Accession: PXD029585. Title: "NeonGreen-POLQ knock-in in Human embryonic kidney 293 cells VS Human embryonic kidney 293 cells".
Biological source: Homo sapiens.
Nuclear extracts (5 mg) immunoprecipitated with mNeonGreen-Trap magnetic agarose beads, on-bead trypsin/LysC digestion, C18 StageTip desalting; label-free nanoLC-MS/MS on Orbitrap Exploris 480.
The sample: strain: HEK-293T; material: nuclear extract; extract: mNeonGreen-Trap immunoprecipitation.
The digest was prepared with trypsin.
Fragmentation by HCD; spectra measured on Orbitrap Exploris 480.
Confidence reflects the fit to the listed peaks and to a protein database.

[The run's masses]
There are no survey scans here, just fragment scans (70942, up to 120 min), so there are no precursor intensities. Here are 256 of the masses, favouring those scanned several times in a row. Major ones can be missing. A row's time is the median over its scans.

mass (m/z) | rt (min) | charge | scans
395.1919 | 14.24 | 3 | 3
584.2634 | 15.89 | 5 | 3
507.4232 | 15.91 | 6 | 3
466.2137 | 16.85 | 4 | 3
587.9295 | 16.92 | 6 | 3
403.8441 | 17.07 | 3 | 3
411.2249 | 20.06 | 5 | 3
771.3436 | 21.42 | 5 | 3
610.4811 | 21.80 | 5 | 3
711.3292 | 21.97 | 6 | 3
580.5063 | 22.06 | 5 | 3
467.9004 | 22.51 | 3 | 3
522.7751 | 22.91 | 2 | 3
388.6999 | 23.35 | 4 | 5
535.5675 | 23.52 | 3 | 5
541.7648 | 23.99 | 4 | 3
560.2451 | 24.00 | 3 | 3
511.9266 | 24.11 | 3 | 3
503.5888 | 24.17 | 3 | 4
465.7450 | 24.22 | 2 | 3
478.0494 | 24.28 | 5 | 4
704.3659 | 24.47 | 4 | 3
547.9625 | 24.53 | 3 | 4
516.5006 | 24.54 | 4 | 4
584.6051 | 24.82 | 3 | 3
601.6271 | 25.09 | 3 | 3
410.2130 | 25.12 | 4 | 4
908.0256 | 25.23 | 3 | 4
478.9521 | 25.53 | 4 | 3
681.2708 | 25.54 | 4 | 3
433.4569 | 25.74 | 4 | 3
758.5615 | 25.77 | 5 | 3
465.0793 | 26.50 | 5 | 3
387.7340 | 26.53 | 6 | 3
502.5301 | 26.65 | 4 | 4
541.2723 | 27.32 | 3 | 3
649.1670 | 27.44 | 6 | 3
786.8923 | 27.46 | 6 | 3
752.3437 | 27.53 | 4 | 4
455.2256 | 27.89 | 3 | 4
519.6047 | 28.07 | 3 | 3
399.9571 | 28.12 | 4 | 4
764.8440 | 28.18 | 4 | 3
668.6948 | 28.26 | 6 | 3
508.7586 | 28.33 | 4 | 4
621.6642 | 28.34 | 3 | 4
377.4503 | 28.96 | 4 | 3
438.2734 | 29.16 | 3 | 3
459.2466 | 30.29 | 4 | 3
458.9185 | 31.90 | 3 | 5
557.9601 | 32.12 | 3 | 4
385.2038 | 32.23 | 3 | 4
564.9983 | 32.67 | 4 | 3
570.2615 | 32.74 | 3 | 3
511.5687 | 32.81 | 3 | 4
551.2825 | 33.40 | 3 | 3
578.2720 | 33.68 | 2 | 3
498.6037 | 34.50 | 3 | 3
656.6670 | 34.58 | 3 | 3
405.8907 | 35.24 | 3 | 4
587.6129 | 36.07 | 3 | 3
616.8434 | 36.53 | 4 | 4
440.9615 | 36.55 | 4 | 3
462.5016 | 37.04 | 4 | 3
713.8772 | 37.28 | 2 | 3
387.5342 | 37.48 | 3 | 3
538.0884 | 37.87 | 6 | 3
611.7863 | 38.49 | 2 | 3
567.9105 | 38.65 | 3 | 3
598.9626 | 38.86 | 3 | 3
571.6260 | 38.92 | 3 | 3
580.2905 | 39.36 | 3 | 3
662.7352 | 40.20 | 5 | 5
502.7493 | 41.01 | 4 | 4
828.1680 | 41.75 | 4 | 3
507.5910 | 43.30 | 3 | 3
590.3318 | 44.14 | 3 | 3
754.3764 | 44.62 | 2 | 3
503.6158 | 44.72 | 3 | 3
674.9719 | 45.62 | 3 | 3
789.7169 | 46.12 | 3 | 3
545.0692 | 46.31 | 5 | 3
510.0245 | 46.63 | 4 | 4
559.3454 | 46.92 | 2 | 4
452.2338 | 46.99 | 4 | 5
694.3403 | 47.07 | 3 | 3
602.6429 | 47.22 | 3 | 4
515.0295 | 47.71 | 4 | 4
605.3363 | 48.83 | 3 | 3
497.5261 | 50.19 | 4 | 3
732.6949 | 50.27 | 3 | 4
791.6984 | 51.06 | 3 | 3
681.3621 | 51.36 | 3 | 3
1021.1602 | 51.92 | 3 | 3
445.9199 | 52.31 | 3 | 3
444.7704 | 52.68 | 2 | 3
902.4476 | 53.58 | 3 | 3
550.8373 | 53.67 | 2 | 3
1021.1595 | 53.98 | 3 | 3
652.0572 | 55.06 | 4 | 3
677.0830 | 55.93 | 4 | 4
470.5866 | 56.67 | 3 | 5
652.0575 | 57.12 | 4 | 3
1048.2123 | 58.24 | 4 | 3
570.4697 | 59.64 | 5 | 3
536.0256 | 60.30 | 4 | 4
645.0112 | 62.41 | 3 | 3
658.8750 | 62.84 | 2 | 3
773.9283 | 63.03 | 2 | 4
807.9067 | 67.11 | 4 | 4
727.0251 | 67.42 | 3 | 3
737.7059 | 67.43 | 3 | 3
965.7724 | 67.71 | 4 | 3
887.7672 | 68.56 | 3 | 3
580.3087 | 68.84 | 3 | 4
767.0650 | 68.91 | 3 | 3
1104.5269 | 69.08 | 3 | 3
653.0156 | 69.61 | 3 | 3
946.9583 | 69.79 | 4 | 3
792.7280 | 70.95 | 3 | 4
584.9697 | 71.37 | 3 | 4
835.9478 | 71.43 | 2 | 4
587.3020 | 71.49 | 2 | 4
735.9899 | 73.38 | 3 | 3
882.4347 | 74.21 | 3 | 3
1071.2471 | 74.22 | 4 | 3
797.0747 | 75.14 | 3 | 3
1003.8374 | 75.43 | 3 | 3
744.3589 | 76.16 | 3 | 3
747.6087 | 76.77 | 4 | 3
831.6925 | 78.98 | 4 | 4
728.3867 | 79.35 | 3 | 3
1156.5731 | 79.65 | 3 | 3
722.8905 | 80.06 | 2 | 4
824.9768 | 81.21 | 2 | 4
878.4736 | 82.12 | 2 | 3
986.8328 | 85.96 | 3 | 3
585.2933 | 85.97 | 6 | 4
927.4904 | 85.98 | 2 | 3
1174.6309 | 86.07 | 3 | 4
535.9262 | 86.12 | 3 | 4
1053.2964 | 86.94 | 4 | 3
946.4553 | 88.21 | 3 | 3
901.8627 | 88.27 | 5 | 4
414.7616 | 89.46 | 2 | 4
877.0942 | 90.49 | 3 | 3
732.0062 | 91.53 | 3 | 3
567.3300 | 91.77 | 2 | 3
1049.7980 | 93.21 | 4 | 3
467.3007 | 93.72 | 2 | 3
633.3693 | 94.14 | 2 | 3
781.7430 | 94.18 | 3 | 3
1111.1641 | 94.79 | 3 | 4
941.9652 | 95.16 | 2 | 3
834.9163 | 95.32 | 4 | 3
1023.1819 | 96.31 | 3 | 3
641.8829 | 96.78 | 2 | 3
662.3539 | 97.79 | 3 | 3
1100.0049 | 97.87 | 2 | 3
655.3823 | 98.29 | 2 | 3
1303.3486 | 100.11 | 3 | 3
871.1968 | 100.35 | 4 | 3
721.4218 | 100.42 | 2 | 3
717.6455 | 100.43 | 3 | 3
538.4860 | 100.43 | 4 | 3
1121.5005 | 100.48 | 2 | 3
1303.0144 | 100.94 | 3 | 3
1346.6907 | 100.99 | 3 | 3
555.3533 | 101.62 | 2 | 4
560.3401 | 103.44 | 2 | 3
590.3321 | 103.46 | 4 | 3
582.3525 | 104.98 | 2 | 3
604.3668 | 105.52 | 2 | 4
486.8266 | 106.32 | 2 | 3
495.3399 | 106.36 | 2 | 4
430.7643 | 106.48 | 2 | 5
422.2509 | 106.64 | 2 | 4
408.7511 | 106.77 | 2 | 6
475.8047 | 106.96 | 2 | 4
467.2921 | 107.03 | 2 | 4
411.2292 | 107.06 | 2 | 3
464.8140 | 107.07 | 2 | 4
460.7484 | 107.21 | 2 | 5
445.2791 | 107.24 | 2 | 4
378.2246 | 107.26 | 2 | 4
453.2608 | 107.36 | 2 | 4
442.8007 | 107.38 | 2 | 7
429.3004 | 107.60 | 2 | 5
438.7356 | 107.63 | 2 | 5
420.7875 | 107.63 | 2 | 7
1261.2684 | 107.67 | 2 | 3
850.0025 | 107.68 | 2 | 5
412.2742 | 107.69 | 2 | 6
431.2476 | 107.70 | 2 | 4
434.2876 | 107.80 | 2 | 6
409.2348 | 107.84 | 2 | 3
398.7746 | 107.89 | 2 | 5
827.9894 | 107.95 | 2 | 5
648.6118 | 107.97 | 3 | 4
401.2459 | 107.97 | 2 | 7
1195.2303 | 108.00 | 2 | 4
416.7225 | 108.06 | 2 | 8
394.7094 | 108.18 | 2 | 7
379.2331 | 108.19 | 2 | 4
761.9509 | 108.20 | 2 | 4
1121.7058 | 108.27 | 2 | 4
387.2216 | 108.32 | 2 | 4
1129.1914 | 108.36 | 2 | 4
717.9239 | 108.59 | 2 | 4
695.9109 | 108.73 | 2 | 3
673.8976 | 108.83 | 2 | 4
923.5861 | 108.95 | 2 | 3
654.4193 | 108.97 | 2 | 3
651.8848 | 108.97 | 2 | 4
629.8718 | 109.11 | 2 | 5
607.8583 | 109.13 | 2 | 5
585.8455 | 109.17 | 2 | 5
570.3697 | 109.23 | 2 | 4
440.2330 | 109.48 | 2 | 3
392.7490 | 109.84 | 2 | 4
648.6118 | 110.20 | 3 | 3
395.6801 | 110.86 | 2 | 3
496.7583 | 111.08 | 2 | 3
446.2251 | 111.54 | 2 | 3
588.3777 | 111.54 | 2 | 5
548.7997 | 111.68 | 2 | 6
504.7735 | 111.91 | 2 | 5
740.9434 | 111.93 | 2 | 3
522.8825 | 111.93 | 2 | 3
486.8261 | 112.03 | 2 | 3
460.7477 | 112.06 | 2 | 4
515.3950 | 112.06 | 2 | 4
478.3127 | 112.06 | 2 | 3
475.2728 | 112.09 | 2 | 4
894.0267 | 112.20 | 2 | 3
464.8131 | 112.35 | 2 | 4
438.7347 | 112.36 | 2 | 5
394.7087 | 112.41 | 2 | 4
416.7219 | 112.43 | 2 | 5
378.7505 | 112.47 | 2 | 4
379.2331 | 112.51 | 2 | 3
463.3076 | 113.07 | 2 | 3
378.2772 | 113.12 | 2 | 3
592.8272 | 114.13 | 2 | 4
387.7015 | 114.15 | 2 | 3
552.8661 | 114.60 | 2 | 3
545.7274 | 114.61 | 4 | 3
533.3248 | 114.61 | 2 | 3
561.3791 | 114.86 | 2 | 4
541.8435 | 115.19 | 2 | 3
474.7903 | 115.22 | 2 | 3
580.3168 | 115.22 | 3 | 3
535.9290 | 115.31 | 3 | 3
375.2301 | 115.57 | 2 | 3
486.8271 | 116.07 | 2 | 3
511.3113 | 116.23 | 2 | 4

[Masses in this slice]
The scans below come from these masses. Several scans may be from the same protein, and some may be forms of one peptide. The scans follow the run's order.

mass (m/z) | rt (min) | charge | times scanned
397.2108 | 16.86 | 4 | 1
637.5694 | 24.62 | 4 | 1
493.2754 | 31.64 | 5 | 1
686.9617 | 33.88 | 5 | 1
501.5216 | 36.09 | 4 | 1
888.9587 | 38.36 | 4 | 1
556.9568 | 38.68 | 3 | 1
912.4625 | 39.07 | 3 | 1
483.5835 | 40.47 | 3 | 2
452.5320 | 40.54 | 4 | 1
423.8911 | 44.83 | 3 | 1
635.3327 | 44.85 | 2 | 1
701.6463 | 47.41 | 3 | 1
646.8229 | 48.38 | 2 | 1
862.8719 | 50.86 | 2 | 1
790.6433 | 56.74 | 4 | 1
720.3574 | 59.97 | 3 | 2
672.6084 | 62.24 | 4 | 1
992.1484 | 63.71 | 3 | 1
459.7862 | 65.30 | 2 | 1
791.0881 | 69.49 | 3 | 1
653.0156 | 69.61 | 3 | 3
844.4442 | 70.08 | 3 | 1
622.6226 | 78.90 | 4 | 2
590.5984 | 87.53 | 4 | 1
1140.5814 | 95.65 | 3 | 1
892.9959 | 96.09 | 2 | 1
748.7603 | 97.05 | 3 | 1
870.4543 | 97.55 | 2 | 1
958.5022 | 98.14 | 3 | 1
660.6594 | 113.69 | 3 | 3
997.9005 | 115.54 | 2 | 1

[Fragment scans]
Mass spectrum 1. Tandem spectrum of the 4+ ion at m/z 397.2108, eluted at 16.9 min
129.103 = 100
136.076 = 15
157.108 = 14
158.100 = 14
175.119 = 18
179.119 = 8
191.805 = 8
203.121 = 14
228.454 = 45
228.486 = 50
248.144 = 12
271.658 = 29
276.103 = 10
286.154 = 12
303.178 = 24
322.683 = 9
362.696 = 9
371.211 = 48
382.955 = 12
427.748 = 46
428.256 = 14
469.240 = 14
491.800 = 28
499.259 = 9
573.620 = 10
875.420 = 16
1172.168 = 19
Best hit: M(ox)QNDVKLPQGQRR
Match probability: 0.99
Assignments: 157.108 (y1-H2O+), 175.119 (y1+), 276.103 (b2+), 322.683 (y5++), 362.696 (y6-NH3++), 371.211 (y6++), 427.748 (y7++), 491.800 (y8++)

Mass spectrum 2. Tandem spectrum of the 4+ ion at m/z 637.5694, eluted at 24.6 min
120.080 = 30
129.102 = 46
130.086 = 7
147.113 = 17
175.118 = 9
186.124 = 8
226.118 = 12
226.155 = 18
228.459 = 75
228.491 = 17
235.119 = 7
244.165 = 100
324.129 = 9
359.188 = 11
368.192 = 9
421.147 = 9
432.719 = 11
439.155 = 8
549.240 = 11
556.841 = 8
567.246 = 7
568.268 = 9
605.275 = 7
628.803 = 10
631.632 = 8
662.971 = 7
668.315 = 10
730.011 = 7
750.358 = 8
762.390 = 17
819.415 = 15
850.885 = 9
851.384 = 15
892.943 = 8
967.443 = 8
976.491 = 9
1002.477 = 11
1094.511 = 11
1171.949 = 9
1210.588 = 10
Best hit: EGHDKPVFNGAGKPHSSTSSPSVPK
Match probability: 0.99
Assignments: 120.080 (imm. F), 129.102 (y1-H2O+), 130.086 (y1-NH3+), 147.113 (y1+), 186.124 (int GK), 226.155 (y2-H2O+), 235.119 (int PH), 244.165 (y2+), 324.129 (b3+), 421.147 (b4-H2O+), 439.155 (b4+), 549.240 (b5-H2O+), 567.246 (b5+), 568.268 (b11-NH3++), 605.275 (b12++), 762.390 (y16++), 819.415 (y17++), 892.943 (y18++), 967.443 (b19++), 976.491 (y10+), 1002.477 (b20-NH3++), 1094.511 (b22-NH3++), 1210.588 (y12+)

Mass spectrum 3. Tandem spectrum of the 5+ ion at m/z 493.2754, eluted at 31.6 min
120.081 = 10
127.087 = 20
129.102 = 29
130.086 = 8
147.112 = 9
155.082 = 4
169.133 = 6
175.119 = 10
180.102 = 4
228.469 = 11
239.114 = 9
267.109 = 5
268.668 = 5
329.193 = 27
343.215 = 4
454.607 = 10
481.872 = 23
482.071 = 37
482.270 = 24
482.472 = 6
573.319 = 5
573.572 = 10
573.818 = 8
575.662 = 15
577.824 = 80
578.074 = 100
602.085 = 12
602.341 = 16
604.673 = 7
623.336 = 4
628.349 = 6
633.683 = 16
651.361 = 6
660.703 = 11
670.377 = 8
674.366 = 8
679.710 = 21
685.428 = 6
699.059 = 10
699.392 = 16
Best hit: GPGRPVSSPHELRRPVSGLGPPGR
Match probability: 0.90
Assignments: 127.087 (a2+), 155.082 (b2+), 175.119 (y1+), 329.193 (y3+), 454.607 (y13+++), 481.872 (y23^5), 482.071 (y23^5 M+1), 482.270 (y23^5 M+2), 482.472 (y23^5 M+3), 575.662 (y16+++), 604.673 (y17+++), 633.683 (y18+++), 651.361 (b7+), 660.703 (b19+++), 679.710 (b20+++), 699.059 (y20+++), 699.392 (y20+++ M+1)

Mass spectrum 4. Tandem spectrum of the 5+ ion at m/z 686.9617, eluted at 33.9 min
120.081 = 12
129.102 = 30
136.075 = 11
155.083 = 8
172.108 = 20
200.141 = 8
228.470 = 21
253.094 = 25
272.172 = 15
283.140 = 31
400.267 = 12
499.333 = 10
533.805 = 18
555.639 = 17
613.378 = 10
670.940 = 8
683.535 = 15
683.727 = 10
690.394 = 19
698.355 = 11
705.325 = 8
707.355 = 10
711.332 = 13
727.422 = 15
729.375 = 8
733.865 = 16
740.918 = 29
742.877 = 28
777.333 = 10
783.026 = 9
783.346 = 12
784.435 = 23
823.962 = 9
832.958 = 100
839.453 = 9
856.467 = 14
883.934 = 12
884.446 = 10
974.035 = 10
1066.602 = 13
Best hit: AKSPGVRQPGSSSSSAPGQPSTGVARPTVSSGPVPR
Match probability: 0.60
Assignments: 155.083 (int PG), 200.141 (b2+), 272.172 (y2+), 283.140 (int QPG), 555.639 (y17+++), 690.394 (y14++), 698.355 (b15-H2O++), 707.355 (b15++), 733.865 (b16-H2O++), 740.918 (y15++), 742.877 (b16++), 784.435 (y16++), 823.962 (y17-H2O++), 832.958 (y17++), 883.934 (b19++), 974.035 (y20++)

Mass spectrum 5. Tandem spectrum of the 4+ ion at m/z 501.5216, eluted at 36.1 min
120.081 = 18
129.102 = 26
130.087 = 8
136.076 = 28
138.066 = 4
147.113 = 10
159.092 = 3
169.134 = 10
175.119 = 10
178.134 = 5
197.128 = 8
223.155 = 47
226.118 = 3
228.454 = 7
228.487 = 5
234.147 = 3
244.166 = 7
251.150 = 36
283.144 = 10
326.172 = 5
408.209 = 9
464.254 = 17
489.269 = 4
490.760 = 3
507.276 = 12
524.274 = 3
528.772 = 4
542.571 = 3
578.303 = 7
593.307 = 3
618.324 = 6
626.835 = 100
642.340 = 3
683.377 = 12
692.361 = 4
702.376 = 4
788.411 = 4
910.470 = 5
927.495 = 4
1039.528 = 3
Best hit: NKKPLIQEESDTIVSSSK
Match probability: 0.90
Assignments: 129.102 (y1-H2O+), 130.087 (y1-NH3+), 147.113 (y1+), 226.118 (b2-NH3+), 234.147 (y2+), 408.209 (y4+), 489.269 (y5-H2O+), 507.276 (y5+), 692.361 (b12++)

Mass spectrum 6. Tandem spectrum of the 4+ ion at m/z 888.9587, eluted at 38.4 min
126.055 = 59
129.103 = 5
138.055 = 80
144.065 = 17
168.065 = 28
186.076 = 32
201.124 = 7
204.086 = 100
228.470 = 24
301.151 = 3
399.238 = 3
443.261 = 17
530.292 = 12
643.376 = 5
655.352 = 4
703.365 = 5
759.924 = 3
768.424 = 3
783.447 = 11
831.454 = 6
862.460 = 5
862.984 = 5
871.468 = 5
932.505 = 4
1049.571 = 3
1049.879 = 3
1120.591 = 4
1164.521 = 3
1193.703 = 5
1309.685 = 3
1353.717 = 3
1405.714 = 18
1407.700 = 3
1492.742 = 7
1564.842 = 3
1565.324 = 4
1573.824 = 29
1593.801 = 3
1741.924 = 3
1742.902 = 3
Best hit: RLEQQKPTVIATSTTSPTSSTTSTISPAQK, carrying O-linked sugar of composition HexNAc2 (+406.159 Da) at an undetermined site
Match probability: 0.90
Assignments: 129.103 (y1-H2O+), 138.055 (HexNAc fragment), 144.065 (HexNAc fragment), 168.065 (HexNAc-2H2O), 186.076 (HexNAc-H2O), 201.124 (int TV), 204.086 (HexNAc), 399.238 (b3+), 443.261 (y4+), 530.292 (y5+), 643.376 (y6+), 655.352 (b5+), 703.365 (y14++), 768.424 (b14-H2O++), 783.447 (b6+), 831.454 (y8+), 862.460 (b16-H2O++), 871.468 (b16++), 932.505 (y9+), 1049.571 (Y0+++), 1120.591 (y11+), 1193.703 (b10+), 1405.714 (y14+), 1492.742 (y15+), 1573.824 (Y0++), 1593.801 (y16+), 1741.924 (b16+)

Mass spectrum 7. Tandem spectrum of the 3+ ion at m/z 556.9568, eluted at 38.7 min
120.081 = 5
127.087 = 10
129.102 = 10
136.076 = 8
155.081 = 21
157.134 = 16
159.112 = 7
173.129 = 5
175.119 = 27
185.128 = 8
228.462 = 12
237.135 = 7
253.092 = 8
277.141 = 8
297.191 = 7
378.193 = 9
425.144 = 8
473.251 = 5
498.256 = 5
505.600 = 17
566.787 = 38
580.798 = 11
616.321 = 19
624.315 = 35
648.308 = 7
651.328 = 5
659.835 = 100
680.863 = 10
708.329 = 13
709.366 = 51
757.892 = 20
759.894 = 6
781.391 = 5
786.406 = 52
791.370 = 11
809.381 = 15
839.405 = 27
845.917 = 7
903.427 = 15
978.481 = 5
Best hit: PGPGLSSQTAGAAGWRR
Match probability: 0.99
Assignments: 127.087 (a2+), 155.081 (b2+), 175.119 (y1+), 473.251 (y9++), 505.600 (y15+++), 580.798 (y11++), 624.315 (y12++), 680.863 (y13++), 709.366 (y14++), 757.892 (y15++), 786.406 (y16++)

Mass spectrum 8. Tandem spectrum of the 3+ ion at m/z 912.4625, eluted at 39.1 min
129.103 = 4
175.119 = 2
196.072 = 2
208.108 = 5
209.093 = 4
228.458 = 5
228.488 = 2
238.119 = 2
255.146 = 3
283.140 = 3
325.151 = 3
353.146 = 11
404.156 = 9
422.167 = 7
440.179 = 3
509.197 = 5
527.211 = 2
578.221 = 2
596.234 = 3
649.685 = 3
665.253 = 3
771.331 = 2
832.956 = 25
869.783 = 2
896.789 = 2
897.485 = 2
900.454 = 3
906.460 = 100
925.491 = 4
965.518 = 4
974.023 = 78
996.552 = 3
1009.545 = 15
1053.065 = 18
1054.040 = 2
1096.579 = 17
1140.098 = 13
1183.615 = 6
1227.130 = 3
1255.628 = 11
Best hit: QPGSSSSSAPGQPSTGVARPTVSSGPVPR
Match probability: 0.90
Assignments: 175.119 (y1+), 208.108 (b2-H2O+), 209.093 (b2-NH3+), 255.146 (a3+), 283.140 (b3+), 353.146 (b4-NH3+), 440.179 (b5-NH3+), 527.211 (b6-NH3+), 771.331 (b9-H2O+), 832.956 (y17++), 869.783 (y28+++), 906.460 (parent-H2O+++), 925.491 (y19++), 965.518 (y20-NH3++), 974.023 (y20++), 996.552 (y10+), 1009.545 (y21++), 1053.065 (y22++), 1096.579 (y23++), 1140.098 (y24++), 1183.615 (y25++), 1227.130 (y26++), 1255.628 (y27++)

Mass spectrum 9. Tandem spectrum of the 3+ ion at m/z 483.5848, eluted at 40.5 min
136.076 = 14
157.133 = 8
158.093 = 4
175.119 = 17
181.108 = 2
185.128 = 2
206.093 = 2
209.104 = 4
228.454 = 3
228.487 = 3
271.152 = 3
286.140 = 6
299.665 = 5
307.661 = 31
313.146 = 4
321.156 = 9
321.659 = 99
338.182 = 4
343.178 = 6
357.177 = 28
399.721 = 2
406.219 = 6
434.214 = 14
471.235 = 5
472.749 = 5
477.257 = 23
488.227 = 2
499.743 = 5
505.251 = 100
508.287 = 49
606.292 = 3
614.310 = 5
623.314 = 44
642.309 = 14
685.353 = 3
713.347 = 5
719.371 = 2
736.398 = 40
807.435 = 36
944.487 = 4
Best hit: RNYAHALDGLYR
Match probability: 0.99
Assignments: 136.076 (imm. Y), 157.133 (int AL-CO), 158.093 (y1-NH3+), 175.119 (y1+), 181.108 (int AH-CO), 185.128 (int AL), 209.104 (int AH), 271.152 (b2+), 286.140 (int LDG), 313.146 (b5-NH3++), 321.156 (y2-NH3+), 321.659 (b5++), 338.182 (y2+), 357.177 (b6++), 406.219 (a3+), 434.214 (b3+), 471.235 (b8++), 472.749 (y8++), 477.257 (a4+), 488.227 (b4-NH3+), 499.743 (b9++), 505.251 (b4+), 508.287 (y4+), 606.292 (y5-NH3+), 623.314 (y5+), 642.309 (b5+), 685.353 (a6+), 713.347 (b6+), 719.371 (y6-NH3+), 736.398 (y6+), 807.435 (y7+), 944.487 (y8+)

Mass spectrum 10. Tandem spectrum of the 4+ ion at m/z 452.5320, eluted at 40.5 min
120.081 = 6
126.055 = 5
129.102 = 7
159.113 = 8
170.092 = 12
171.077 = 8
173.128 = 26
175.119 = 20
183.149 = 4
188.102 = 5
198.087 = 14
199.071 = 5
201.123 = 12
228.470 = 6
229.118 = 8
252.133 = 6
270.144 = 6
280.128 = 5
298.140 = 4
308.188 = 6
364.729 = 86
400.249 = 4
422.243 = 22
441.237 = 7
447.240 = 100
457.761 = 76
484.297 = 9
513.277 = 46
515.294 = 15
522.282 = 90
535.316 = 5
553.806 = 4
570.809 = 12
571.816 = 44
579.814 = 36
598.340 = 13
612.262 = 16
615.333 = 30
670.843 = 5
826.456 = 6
Best hit: KKPSVVVPLEVIKENK
Match probability: 0.60
Assignments: 129.102 (b2++), 535.316 (y9++)

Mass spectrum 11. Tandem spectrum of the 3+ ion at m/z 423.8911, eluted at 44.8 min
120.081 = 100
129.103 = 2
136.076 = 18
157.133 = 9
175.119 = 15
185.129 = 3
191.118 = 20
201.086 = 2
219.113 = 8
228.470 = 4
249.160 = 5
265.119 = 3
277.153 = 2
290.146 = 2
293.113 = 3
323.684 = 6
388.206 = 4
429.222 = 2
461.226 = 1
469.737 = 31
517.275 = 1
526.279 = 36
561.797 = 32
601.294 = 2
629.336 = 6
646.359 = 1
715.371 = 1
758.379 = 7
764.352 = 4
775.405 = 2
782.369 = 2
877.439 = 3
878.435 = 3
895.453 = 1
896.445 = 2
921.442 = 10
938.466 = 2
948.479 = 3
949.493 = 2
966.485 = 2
Best hit: FAIYETVRDR
Match probability: 0.99
Assignments: 120.081 (imm. F), 136.076 (imm. Y), 157.133 (int AI-CO), 175.119 (y1+), 185.129 (int AI), 191.118 (a2+), 219.113 (b2+), 249.160 (int IY-CO), 265.119 (int YE-CO), 277.153 (int IY), 290.146 (y2+), 293.113 (int YE), 323.684 (y5++), 388.206 (y6++), 429.222 (y3-NH3+), 461.226 (y7-NH3++), 469.737 (y7++), 517.275 (y8-H2O++), 526.279 (y8++), 561.797 (y9++), 629.336 (y5-NH3+), 646.359 (y5+), 758.379 (y6-NH3+), 775.405 (y6+), 921.442 (y7-NH3+), 938.466 (y7+)

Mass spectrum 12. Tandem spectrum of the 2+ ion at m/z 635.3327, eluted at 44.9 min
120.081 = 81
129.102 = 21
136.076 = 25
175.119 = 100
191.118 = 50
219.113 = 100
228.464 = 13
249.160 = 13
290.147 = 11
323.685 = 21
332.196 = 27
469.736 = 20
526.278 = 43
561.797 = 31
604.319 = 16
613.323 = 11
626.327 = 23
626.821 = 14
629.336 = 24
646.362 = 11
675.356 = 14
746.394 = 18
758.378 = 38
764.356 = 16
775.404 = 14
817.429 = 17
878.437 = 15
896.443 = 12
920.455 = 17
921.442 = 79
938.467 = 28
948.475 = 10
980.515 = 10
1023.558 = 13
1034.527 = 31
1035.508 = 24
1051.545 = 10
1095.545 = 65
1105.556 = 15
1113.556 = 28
Same neutral mass as scan 11, at another charge and at about the same time. Recurring here: that scan's y2+, y5+, y5++, y6+, y7+, y7++, y8++ and y9++.
Best hit: FAIYETVRDR
Match probability: 0.99
Assignments: 120.081 (imm. F), 136.076 (imm. Y), 175.119 (y1+), 191.118 (a2+), 219.113 (b2+), 290.147 (y2+), 323.685 (y5++), 332.196 (b3+), 469.736 (y7++), 526.278 (y8++), 561.797 (y9++), 626.327 (parent-H2O++), 626.821 (parent-NH3++), 629.336 (y5-NH3+), 646.362 (y5+), 758.378 (y6-NH3+), 775.404 (y6+), 920.455 (y7-H2O+), 921.442 (y7-NH3+), 938.467 (y7+), 980.515 (b8+), 1034.527 (y8-NH3+), 1051.545 (y8+), 1095.545 (b9+), 1105.556 (y9-NH3+)
Another precursor seems to contribute: SM(ox)SMAAAGGAFRP (2+, m/z 635.29): 604.319 (y6+), 675.356 (y7+), 746.394 (y8+), 817.429 (y9+), 948.475 (y10+), 1035.508 (y11+)

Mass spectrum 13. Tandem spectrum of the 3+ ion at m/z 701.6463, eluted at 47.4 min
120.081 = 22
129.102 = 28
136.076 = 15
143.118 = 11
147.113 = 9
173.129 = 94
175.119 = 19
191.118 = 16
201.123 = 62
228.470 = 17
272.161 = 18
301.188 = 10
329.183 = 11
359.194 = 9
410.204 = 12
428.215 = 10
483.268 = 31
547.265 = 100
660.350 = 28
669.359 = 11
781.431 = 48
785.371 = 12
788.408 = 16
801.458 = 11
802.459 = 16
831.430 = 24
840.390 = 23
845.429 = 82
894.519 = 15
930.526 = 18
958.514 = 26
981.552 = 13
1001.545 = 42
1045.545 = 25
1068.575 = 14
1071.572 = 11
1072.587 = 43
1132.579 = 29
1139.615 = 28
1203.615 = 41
Best hit: AFQLEEGEETEPDCKYSK
Match probability: 0.60
Assignments: 120.081 (imm. F), 129.102 (y1-H2O+), 136.076 (imm. Y), 147.113 (y1+), 191.118 (a2+), 840.390 (y7+)
Another precursor seems to contribute: TVASSLGQIPM(ox)QR (2+, m/z 702.37): 175.119 (y1+), 201.123 (b2+), 272.161 (b3+), 359.194 (b4+), 547.265 (y4+), 660.350 (y5+), 788.408 (y6+), 845.429 (y7+), 958.514 (y8+), 1045.545 (y9+), 1132.579 (y10+), 1203.615 (y11+)

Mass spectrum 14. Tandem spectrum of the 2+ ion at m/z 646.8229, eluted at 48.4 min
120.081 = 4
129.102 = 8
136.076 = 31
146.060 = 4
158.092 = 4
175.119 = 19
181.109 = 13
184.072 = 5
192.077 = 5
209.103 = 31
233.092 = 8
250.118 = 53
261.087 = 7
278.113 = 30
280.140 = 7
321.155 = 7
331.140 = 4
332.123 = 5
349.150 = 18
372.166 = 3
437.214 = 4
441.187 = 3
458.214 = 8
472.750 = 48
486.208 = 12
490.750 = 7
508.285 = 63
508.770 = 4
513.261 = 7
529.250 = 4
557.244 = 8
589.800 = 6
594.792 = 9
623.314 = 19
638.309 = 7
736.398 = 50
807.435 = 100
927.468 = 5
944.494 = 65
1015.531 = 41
Against scan 9, this peptide measures about 156.10 Da lighter. Shared peaks include that scan's y1+, y4+, y5+, y6+, y7+, y8+ and y8++. Moved by the same mass: scan 9's b3+ to 278.113 (b2+ here), b4+ to 349.150 (b3+ here), b5+ to 486.208 (b4+ here), b6+ to 557.244 (b5+ here).
Best hit: NYAHALDGLYR
Match probability: 0.99
Assignments: 136.076 (imm. Y), 158.092 (y1-NH3+), 175.119 (y1+), 181.109 (int AH-CO), 209.103 (int AH), 250.118 (a2+), 261.087 (b2-NH3+), 278.113 (b2+), 280.140 (int AHA), 321.155 (a3+), 331.140 (b3-H2O+), 332.123 (b3-NH3+), 349.150 (b3+), 372.166 (int YAH), 437.214 (int HALD), 458.214 (a4+), 472.750 (y8++), 486.208 (b4+), 508.285 (y4+), 529.250 (a5+), 557.244 (b5+), 589.800 (y10++), 623.314 (y5+), 638.309 (parent-NH3++), 736.398 (y6+), 807.435 (y7+), 927.468 (y8-NH3+), 944.494 (y8+), 1015.531 (y9+)

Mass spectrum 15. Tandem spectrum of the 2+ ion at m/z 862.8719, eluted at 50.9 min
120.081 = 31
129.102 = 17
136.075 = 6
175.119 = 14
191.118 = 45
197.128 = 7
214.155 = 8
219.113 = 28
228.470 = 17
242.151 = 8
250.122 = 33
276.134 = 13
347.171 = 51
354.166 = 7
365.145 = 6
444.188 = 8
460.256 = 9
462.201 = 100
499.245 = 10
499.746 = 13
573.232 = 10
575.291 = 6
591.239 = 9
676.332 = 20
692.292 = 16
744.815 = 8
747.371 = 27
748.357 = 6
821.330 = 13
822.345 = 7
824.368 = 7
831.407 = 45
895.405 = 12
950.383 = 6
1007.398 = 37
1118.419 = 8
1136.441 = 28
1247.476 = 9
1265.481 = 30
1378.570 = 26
Best hit: AFQLEEGEETEPDCK
Match probability: 0.99
Assignments: 120.081 (imm. F), 129.102 (y1-H2O+), 191.118 (a2+), 214.155 (int QL-CO), 219.113 (b2+), 242.151 (int QL), 250.122 (y2+), 276.134 (int FQ), 347.171 (b3+), 365.145 (y3+), 444.188 (y4-H2O+), 460.256 (b4+), 462.201 (y4+), 573.232 (y5-H2O+), 591.239 (y5+), 692.292 (y6+), 744.815 (y13-H2O++), 821.330 (y7+), 950.383 (y8+), 1007.398 (y9+), 1136.441 (y10+), 1247.476 (y11-H2O+), 1265.481 (y11+), 1378.570 (y12+)

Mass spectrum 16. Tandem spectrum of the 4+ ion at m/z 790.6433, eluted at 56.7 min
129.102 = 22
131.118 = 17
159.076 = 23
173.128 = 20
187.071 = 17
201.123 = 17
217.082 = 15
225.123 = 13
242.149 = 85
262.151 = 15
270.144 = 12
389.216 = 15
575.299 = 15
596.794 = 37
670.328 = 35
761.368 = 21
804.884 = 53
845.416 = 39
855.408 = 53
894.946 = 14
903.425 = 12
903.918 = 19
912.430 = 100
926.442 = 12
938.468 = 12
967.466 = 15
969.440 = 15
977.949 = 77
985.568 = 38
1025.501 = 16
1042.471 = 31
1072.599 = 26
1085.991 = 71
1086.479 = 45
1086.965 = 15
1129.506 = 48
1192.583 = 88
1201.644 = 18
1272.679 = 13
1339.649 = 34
Best hit: GEPFASHSLVSATSVGDSGTAESPSLLQDKGK
Match probability: 0.90
Assignments: 129.102 (y1-H2O+), 159.076 (a2+), 187.071 (b2+), 845.416 (y17++), 894.946 (y18++), 926.442 (b9+), 938.468 (y19++), 985.568 (y9+), 1025.501 (b10+), 1072.599 (y10+), 1201.644 (y11+), 1272.679 (y12+)
Another precursor seems to contribute: LQFPQSQAEYIEK (2+, m/z 790.90): 242.149 (b2+), 389.216 (b3+), 967.466 (y8+), 1192.583 (y10+), 1339.649 (y11+)

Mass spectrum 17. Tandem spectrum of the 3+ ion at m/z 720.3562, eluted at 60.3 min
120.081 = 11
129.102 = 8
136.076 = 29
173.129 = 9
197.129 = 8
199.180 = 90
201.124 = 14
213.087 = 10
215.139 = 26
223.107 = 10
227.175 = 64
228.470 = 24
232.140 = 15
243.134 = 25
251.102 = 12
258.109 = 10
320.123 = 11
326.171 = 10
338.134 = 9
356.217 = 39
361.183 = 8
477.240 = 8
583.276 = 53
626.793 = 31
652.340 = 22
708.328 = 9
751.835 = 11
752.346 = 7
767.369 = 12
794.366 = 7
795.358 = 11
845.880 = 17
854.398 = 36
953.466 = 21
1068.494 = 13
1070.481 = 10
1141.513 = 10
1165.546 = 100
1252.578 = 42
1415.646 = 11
Best hit: LLELTSSYSPDVSDYKEGR
Match probability: 0.99
Assignments: 136.076 (imm. Y), 197.129 (int LT-H2O), 199.180 (a2+), 213.087 (int PD), 215.139 (int LT), 223.107 (int SY-CO), 227.175 (b2+), 232.140 (y2+), 243.134 (int LE), 251.102 (int SY), 320.123 (int SSY-H2O), 338.134 (int SSY), 356.217 (b3+), 361.183 (y3+), 477.240 (y8++), 583.276 (y10++), 626.793 (y11++), 652.340 (y5+), 708.328 (y12++), 751.835 (y13++), 767.369 (y6+), 795.358 (y14++), 845.880 (y15++), 854.398 (y7+), 953.466 (y8+), 1068.494 (y9+), 1165.546 (y10+), 1252.578 (y11+), 1415.646 (y12+)

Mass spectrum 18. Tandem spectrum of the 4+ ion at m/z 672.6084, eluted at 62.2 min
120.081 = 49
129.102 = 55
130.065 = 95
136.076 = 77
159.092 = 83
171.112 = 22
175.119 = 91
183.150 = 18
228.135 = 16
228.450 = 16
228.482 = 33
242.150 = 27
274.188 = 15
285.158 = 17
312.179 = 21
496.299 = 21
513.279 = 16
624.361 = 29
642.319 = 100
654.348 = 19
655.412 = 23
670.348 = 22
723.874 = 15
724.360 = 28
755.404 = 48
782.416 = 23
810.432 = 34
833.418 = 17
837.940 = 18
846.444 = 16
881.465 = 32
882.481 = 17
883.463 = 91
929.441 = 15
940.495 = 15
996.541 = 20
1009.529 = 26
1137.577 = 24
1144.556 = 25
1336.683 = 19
Best hit: RQVEELQLQVQAQQQAWQALHR
Match probability: 0.99
Assignments: 159.092 (imm. W), 175.119 (y1+), 228.135 (int QV), 242.150 (int LQ), 312.179 (y2+), 496.299 (y4+), 513.279 (b4+), 624.361 (y5+), 642.319 (b5+), 724.360 (y12-NH3++), 755.404 (b6+), 782.416 (y13++), 810.432 (y6+), 837.940 (y14-NH3++), 846.444 (y14++), 881.465 (y7+), 883.463 (b7+), 996.541 (b8+), 1009.529 (y8+), 1137.577 (y9+), 1336.683 (y11+)

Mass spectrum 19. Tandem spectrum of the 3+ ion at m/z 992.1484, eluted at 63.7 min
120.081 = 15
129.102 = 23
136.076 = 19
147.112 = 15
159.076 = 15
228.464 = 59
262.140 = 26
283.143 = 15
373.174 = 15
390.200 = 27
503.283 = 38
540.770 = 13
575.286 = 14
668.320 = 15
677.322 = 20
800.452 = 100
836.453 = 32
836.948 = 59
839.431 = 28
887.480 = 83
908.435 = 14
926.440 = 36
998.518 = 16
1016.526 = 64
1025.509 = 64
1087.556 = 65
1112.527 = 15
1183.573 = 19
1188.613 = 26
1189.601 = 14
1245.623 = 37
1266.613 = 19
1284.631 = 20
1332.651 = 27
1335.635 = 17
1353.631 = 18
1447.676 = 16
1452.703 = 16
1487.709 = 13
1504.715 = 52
Relative to scan 16, the neutral mass is about 185.12 Da lighter. Shared peaks include scan 16's b9+ and b10+. Moved by the same mass: that scan's y9+ to 800.452 (y7+ here), y10+ to 887.480 (y8+ here), y11+ to 1016.526 (y9+ here), y12+ to 1087.556 (y10+ here).
Best hit: GEPFASHSLVSATSVGDSGTAESPSLLQDK
Match probability: 0.99
Assignments: 120.081 (imm. F), 129.102 (y1-H2O+), 147.112 (y1+), 159.076 (a2+), 262.140 (y2+), 373.174 (y3-NH3+), 390.200 (y3+), 503.283 (y4+), 677.322 (b14-H2O++), 800.452 (y7+), 887.480 (y8+), 908.435 (b9-H2O+), 926.440 (b9+), 998.518 (y9-H2O+), 1016.526 (y9+), 1025.509 (b10+), 1087.556 (y10+), 1112.527 (b11+), 1183.573 (b12+), 1188.613 (y11+), 1245.623 (y12+), 1266.613 (b13-H2O+), 1284.631 (b13+), 1332.651 (y13+), 1353.631 (b14-H2O+), 1447.676 (y14+), 1452.703 (b15-H2O+), 1487.709 (y15-NH3+), 1504.715 (y15+)

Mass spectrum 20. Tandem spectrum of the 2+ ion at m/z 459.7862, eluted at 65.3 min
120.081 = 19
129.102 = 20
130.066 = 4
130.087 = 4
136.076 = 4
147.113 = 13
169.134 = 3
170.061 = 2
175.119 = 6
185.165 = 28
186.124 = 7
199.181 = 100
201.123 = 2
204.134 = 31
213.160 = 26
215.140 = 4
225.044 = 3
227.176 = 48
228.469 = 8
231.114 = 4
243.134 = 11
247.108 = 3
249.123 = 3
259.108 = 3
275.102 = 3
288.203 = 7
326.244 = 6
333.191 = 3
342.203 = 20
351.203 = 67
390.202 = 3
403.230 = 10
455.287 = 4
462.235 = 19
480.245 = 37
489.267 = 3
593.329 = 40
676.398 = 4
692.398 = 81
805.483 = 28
Best hit: ILVIEFGK
Match probability: 0.99
Assignments: 120.081 (imm. F), 129.102 (y1-H2O+), 130.087 (y1-NH3+), 147.113 (y1+), 185.165 (int LV-CO), 186.124 (y2-H2O+), 199.181 (a2+), 204.134 (y2+), 213.160 (int LV), 215.140 (int IE-CO), 227.176 (b2+), 243.134 (int IE), 326.244 (b3+), 333.191 (y3-H2O+), 342.203 (int VIE), 351.203 (y3+), 390.202 (int IEF), 455.287 (int LVIE), 462.235 (y4-H2O+), 480.245 (y4+), 489.267 (int VIEF), 593.329 (y5+), 692.398 (y6+), 805.483 (y7+)

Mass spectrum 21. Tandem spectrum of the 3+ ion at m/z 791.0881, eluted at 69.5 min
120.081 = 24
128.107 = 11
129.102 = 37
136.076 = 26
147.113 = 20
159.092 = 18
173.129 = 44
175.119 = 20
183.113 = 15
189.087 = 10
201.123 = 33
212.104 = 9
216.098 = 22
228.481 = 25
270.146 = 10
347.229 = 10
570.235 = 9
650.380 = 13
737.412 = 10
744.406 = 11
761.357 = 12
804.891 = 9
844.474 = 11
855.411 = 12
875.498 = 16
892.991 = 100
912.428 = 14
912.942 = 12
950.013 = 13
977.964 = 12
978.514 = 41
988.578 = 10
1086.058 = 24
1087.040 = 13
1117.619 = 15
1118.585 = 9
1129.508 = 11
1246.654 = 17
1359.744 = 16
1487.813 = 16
Best hit: VTSQGNPSIQLEELGSRVESLK
Match probability: 0.99
Assignments: 129.102 (y1-H2O+), 147.113 (y1+), 173.129 (a2+), 183.113 (b2-H2O+), 189.087 (int TS), 201.123 (b2+), 212.104 (int NP), 216.098 (int SQ), 270.146 (b3-H2O+), 347.229 (y3+), 744.406 (y13++), 875.498 (y8+), 892.991 (y16++), 950.013 (y17++), 978.514 (y18++), 988.578 (y9+), 1086.058 (y20++), 1117.619 (y10+), 1246.654 (y11+), 1359.744 (y12+), 1487.813 (y13+)

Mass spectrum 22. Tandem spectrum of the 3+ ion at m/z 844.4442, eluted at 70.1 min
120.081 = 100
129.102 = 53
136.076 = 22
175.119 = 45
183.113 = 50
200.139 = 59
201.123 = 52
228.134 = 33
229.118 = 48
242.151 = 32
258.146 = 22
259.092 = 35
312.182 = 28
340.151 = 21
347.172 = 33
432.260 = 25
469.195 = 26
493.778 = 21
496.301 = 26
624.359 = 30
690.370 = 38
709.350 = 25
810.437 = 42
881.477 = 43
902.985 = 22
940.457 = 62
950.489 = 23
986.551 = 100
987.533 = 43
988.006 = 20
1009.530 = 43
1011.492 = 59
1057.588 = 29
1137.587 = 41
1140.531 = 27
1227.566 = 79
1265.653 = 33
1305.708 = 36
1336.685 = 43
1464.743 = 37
Against scan 18, the neutral mass is about 156.09 Da lighter. The peaks in common include that scan's y2+, y4+, y5+, y6+, y7+, y8+, y9+ and y11+.
Best hit: QVEELQLQVQAQQQAWQALHR
Match probability: 0.99
Assignments: 175.119 (y1+), 200.139 (a2+), 228.134 (b2+), 312.182 (y2+), 340.151 (b3-NH3+), 469.195 (b4-NH3+), 496.301 (y4+), 624.359 (y5+), 709.350 (b6-H2O+), 810.437 (y6+), 881.477 (y7+), 902.985 (y15++), 950.489 (b8-H2O+), 1009.530 (y8+), 1137.587 (y9+), 1265.653 (y10+), 1336.685 (y11+), 1464.743 (y12+)
Another precursor seems to contribute: AAFGLSEAGFNTACVTK (2+, m/z 843.91): 347.172 (b4+), 940.457 (y9+), 1011.492 (y10+), 1140.531 (y11+), 1227.566 (y12+)

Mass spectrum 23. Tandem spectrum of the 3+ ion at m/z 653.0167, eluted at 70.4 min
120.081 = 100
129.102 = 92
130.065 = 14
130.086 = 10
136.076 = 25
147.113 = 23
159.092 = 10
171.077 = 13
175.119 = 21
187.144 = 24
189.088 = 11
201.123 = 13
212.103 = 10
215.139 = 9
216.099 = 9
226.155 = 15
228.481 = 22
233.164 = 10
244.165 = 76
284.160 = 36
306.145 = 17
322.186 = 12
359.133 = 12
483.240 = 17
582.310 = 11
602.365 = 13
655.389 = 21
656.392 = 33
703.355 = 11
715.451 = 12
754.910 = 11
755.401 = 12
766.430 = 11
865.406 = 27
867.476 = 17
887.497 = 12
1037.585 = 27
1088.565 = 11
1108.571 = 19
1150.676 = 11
Best hit: GVAENSVVISNGDINLSLR
Match probability: 0.90
Assignments: 129.102 (a2+), 175.119 (y1+), 602.365 (y5+), 715.451 (y6+), 887.497 (y8+), 1088.565 (y10+)

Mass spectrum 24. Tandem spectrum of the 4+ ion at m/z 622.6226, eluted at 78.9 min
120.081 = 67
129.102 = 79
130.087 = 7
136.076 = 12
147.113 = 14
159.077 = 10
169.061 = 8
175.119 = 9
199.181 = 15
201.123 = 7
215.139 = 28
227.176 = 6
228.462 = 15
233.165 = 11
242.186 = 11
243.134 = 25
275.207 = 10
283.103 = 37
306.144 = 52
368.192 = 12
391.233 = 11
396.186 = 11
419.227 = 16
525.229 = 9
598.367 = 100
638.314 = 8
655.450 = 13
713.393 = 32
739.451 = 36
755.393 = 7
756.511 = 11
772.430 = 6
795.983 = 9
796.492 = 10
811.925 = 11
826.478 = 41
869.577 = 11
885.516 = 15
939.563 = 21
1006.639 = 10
Best hit: EGNLELLKIPNFLHLTPVAIKK
Match probability: 0.90
Assignments: 120.081 (imm. F), 129.102 (y1-H2O+), 130.087 (y1-NH3+), 147.113 (y1+), 159.077 (a2+), 169.061 (b2-H2O+), 275.207 (y2+), 283.103 (b3-H2O+), 396.186 (b4-H2O+), 525.229 (b5-H2O+), 638.314 (b6-H2O+), 655.450 (y6+), 739.451 (y13++), 795.983 (y14++), 869.577 (y8+), 1006.639 (y9+)

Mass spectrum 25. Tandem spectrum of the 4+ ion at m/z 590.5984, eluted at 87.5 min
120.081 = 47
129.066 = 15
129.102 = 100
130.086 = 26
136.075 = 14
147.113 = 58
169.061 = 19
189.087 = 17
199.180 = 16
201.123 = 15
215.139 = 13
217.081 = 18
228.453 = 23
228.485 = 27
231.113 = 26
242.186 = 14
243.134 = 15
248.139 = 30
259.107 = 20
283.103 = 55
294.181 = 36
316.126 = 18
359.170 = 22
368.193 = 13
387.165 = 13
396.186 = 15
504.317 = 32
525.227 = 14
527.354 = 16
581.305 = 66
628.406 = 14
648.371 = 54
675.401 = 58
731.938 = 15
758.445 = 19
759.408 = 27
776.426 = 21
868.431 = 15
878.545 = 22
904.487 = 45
Compared with scan 24, the neutral mass is about 128.10 Da lighter. Recurring here: scan 24's y1+. Moved by the same mass, divided by the ion's charge: that scan's y6+ to 527.354 (y5+ here), y9+ to 878.545 (y8+ here), y13++ to 675.401 (y12++ here), y14++ to 731.938 (y13++ here).
Best hit: EGNLELLKIPNFLHLTPVAIK
Match probability: 0.90
Assignments: 120.081 (imm. F), 129.102 (y1-H2O+), 130.086 (y1-NH3+), 147.113 (y1+), 169.061 (b2-H2O+), 242.186 (y2-H2O+), 283.103 (b3-H2O+), 359.170 (int PNF), 396.186 (b4-H2O+), 525.227 (b5-H2O+), 527.354 (y5+), 628.406 (y6+), 675.401 (y12++), 731.938 (y13++), 878.545 (y8+)

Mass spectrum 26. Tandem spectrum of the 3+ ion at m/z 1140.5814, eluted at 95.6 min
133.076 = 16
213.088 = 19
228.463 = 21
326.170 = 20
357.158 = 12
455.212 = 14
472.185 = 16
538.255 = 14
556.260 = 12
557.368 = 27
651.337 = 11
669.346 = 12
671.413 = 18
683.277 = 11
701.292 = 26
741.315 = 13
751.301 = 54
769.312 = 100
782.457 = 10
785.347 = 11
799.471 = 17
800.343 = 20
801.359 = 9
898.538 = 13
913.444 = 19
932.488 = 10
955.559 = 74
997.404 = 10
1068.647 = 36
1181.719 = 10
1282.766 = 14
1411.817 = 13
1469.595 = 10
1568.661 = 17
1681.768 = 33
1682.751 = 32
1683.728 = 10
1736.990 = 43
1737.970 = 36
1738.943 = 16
Best hit: HSENDSVPMQDTQVLPDIETLIGVQNPSLLK picked at isotope +2
Match probability: 0.90
Assignments: 213.088 (int PD), 326.170 (int LPD), 357.158 (int PMQ), 455.212 (int PDIE), 472.185 (int PMQD), 556.260 (int PDIET), 557.368 (y5+), 669.346 (int PDIETL), 671.413 (y6+), 701.292 (int PMQDTQ), 741.315 (a7+), 751.301 (b7-H2O+), 769.312 (b7+), 799.471 (y7+), 898.538 (y8+), 955.559 (y9+), 997.404 (b9+), 1068.647 (y10+), 1181.719 (y11+), 1282.766 (y12+), 1411.817 (y13+), 1469.595 (b13+), 1568.661 (b14+), 1681.768 (b15+), 1736.990 (y16+)

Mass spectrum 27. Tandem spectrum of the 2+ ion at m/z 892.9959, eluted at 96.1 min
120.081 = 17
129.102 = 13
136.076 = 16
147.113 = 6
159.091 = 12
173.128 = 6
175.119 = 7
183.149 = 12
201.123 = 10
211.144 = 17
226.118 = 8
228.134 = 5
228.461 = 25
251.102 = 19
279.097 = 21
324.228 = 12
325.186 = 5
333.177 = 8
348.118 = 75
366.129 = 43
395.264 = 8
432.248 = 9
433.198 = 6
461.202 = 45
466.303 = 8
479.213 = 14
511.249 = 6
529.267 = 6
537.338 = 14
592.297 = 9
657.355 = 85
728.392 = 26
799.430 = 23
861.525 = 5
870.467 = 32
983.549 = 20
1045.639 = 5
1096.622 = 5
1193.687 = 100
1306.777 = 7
Best hit: DYSLLPLLAAAPQVGEK
Match probability: 0.99
Assignments: 129.102 (y1-H2O+), 136.076 (imm. Y), 147.113 (y1+), 173.128 (int SL-CO), 183.149 (int LP-CO), 201.123 (int SL), 211.144 (int LP), 226.118 (int PQ), 228.134 (int QV), 251.102 (a2+), 279.097 (b2+), 324.228 (int LLP), 325.186 (int PQV), 333.177 (y3+), 348.118 (b3-H2O+), 366.129 (b3+), 395.264 (int PLLA), 432.248 (y4+), 461.202 (b4-H2O+), 466.303 (int PLLAA), 479.213 (b4+), 511.249 (int PQVGE), 537.338 (int PLLAAA), 592.297 (b5+), 657.355 (y6+), 728.392 (y7+), 799.430 (y8+), 870.467 (y9+), 983.549 (y10+), 1193.687 (y12+), 1306.777 (y13+)

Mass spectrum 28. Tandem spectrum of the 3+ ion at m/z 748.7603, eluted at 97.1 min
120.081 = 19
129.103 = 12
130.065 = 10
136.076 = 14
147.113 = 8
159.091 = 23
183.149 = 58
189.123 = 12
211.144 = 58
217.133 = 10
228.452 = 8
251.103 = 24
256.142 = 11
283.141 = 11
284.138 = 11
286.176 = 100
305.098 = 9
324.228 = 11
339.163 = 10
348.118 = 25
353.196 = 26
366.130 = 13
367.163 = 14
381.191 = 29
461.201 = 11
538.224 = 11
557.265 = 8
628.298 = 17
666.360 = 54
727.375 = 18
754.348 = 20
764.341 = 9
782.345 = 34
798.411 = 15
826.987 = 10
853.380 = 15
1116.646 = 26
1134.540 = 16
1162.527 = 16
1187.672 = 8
Relative to scan 27, this peptide measures about 459.28 Da heavier. Shared peaks include scan 27's b3+ and y1+. Shifted by that mass: scan 27's y6+ to 1116.646 (y10+ here), y7+ to 1187.672 (y11+ here).
Best hit: DYSLLPLLAAAPQVGEKIAFK
Match probability: 0.90
Assignments: 120.081 (imm. F), 129.103 (y1-H2O+), 136.076 (imm. Y), 147.113 (y1+), 251.103 (a2+), 348.118 (b3-H2O+), 366.130 (b3+), 461.201 (b4-H2O+), 826.987 (y16++), 1116.646 (y10+), 1187.672 (y11+)

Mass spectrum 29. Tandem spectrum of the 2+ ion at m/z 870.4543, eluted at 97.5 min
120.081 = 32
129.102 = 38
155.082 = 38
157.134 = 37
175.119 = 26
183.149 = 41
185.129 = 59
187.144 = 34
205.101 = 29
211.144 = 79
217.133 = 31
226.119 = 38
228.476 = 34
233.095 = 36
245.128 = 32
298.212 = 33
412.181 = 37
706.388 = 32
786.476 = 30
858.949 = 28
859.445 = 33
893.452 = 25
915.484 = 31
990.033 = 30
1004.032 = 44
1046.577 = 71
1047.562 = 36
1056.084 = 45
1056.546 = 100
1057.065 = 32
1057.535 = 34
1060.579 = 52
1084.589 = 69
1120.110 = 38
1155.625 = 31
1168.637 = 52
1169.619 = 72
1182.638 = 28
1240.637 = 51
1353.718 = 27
Best hit: TDGILALYSGLSASLCR
Match probability: 0.90
Assignments: 175.119 (y1+), 893.452 (y9+), 1240.637 (y12+), 1353.718 (y13+)

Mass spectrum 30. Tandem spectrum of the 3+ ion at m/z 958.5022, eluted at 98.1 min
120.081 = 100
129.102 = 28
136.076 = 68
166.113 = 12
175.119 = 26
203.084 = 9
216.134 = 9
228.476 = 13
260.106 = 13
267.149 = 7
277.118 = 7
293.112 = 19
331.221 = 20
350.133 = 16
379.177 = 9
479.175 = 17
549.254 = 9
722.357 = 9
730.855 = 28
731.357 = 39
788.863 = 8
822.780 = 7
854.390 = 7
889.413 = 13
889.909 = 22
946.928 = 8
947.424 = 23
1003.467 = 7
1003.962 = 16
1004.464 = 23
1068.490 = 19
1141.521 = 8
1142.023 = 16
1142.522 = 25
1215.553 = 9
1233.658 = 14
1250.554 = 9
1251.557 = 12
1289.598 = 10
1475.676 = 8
Best hit: MAGFPPLVAEDIMLKEGLGASEAVADIK picked at isotope +1
Match probability: 0.50
Assignments: 120.081 (imm. F), 129.102 (y1-H2O+), 203.084 (b2+), 260.106 (b3+), 1233.658 (y24++)

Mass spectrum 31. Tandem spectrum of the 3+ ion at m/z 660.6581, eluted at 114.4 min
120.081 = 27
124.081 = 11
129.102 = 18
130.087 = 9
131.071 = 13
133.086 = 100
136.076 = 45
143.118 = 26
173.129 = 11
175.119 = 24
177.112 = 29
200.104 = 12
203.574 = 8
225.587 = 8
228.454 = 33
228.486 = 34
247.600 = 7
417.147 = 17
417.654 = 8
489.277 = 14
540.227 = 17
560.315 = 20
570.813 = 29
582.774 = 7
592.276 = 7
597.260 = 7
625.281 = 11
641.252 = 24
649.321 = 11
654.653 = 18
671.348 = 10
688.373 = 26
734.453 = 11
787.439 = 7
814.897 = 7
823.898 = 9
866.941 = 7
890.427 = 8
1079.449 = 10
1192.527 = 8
Best hit: no confident match

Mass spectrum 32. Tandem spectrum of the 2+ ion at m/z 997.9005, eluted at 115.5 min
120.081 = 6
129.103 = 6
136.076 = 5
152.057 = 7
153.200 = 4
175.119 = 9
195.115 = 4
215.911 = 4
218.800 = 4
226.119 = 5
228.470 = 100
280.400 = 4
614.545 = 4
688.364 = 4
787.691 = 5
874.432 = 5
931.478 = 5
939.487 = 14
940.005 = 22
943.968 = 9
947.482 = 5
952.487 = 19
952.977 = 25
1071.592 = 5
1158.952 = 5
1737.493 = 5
Best hit: no reliable match

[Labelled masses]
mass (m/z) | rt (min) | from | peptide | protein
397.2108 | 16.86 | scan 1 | M(ox)QNDVKLPQGQRR | SLC25A10
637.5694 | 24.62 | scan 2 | EGHDKPVFNGAGKPHSSTSSPSVPK | SPTY2D1
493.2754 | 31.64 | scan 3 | GPGRPVSSPHELRRPVSGLGPPGR | SPTY2D1
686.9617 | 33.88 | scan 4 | AKSPGVRQPGSSSSSAPGQPSTGVARPTVSSGPVPR (uncertain) | SPTY2D1, if the peptide is right
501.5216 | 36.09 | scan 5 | NKKPLIQEESDTIVSSSK | BPTF
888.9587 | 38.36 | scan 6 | RLEQQKPTVIATSTTSPTSSTTSTISPAQK + O-linked sugar of composition HexNAc2 (+406.159 Da) (site open) | BPTF
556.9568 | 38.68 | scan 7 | PGPGLSSQTAGAAGWRR | COIL
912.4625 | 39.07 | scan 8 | QPGSSSSSAPGQPSTGVARPTVSSGPVPR | SPTY2D1
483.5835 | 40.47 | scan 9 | RNYAHALDGLYR | SLC25A10
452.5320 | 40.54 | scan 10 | KKPSVVVPLEVIKENK (uncertain) | TET1, if the peptide is right
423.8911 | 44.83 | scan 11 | FAIYETVRDR | SLC25A10
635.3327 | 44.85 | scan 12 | FAIYETVRDR | SLC25A10
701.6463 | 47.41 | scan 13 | AFQLEEGEETEPDCKYSK (uncertain) | COIL, if the peptide is right
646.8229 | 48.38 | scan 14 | NYAHALDGLYR | SLC25A10
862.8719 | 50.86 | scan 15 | AFQLEEGEETEPDCK | COIL
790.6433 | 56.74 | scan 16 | GEPFASHSLVSATSVGDSGTAESPSLLQDKGK | RBM41
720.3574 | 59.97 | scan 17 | LLELTSSYSPDVSDYKEGR | COIL
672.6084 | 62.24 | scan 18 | RQVEELQLQVQAQQQAWQALHR | PMF1
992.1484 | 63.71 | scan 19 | GEPFASHSLVSATSVGDSGTAESPSLLQDK | RBM41
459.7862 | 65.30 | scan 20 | ILVIEFGK | RBM41
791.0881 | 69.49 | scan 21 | VTSQGNPSIQLEELGSRVESLK | TET1
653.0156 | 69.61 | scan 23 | GVAENSVVISNGDINLSLR | COIL
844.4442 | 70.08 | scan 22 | QVEELQLQVQAQQQAWQALHR | PMF1
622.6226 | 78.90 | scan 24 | EGNLELLKIPNFLHLTPVAIKK | MRPS35
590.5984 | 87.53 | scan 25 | EGNLELLKIPNFLHLTPVAIK | MRPS35
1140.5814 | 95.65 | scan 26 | HSENDSVPMQDTQVLPDIETLIGVQNPSLLK picked at isotope +2 | TET1
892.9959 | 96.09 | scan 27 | DYSLLPLLAAAPQVGEK | COIL
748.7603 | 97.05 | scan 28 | DYSLLPLLAAAPQVGEKIAFK | COIL
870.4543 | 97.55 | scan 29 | TDGILALYSGLSASLCR | SLC25A10
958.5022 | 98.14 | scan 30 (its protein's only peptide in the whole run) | MAGFPPLVAEDIMLKEGLGASEAVADIK picked at isotope +1 (only a guess) | NOA1, if the peptide is right (rests on one peptide)
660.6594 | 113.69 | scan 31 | unknown | -
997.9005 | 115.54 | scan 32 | unknown | -

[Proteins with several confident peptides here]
- Scans 1, 9, 11, 12, 14 and 29: 5 peptides of Mitochondrial dicarboxylate carrier (SLC25A10, Q9UBX3). These scans cover residues 54-70, 79-88 and 127-150 of its 287 residues.
- Scans 2, 3 and 8: 3 peptides of Protein SPT2 homolog (SPTY2D1, Q68D10). These scans cover residues 302-326, 370-398 and 464-487 of its 685 residues. Scan 4 may belong here too.
- Scans 5 and 6: 2 peptides of Nucleosome-remodeling factor subunit BPTF (BPTF, Q12830). These scans cover residues 1359-1376 and 2045-2074 of its 3046 residues.
- Scans 7, 15, 17, 23, 27 and 28: 6 peptides of Coilin (COIL, P38432). These scans cover residues 89-107, 113-127, 353-369 and 460-499 of its 576 residues. Scan 13 may belong here too.
- Scans 16, 19 and 20: 3 peptides of RNA-binding protein 41 (RBM41, Q96IZ5). These scans cover residues 210-241 and 379-386 of its 413 residues.
- Scans 18 and 22: 2 peptides of Polyamine-modulated factor 1 (PMF1, Q6P1K2). These scans cover residues 171-192 of its 205 residues.
- Scans 21 and 26: 2 peptides of Methylcytosine dioxygenase TET1 (TET1, Q8NFU7). These scans cover residues 152-182 and 260-281 of its 2136 residues. Scan 10 may belong here too.
- Scans 24 and 25: 2 peptides of Small ribosomal subunit protein mS35 (MRPS35, P82673). These scans cover residues 100-121 of its 323 residues.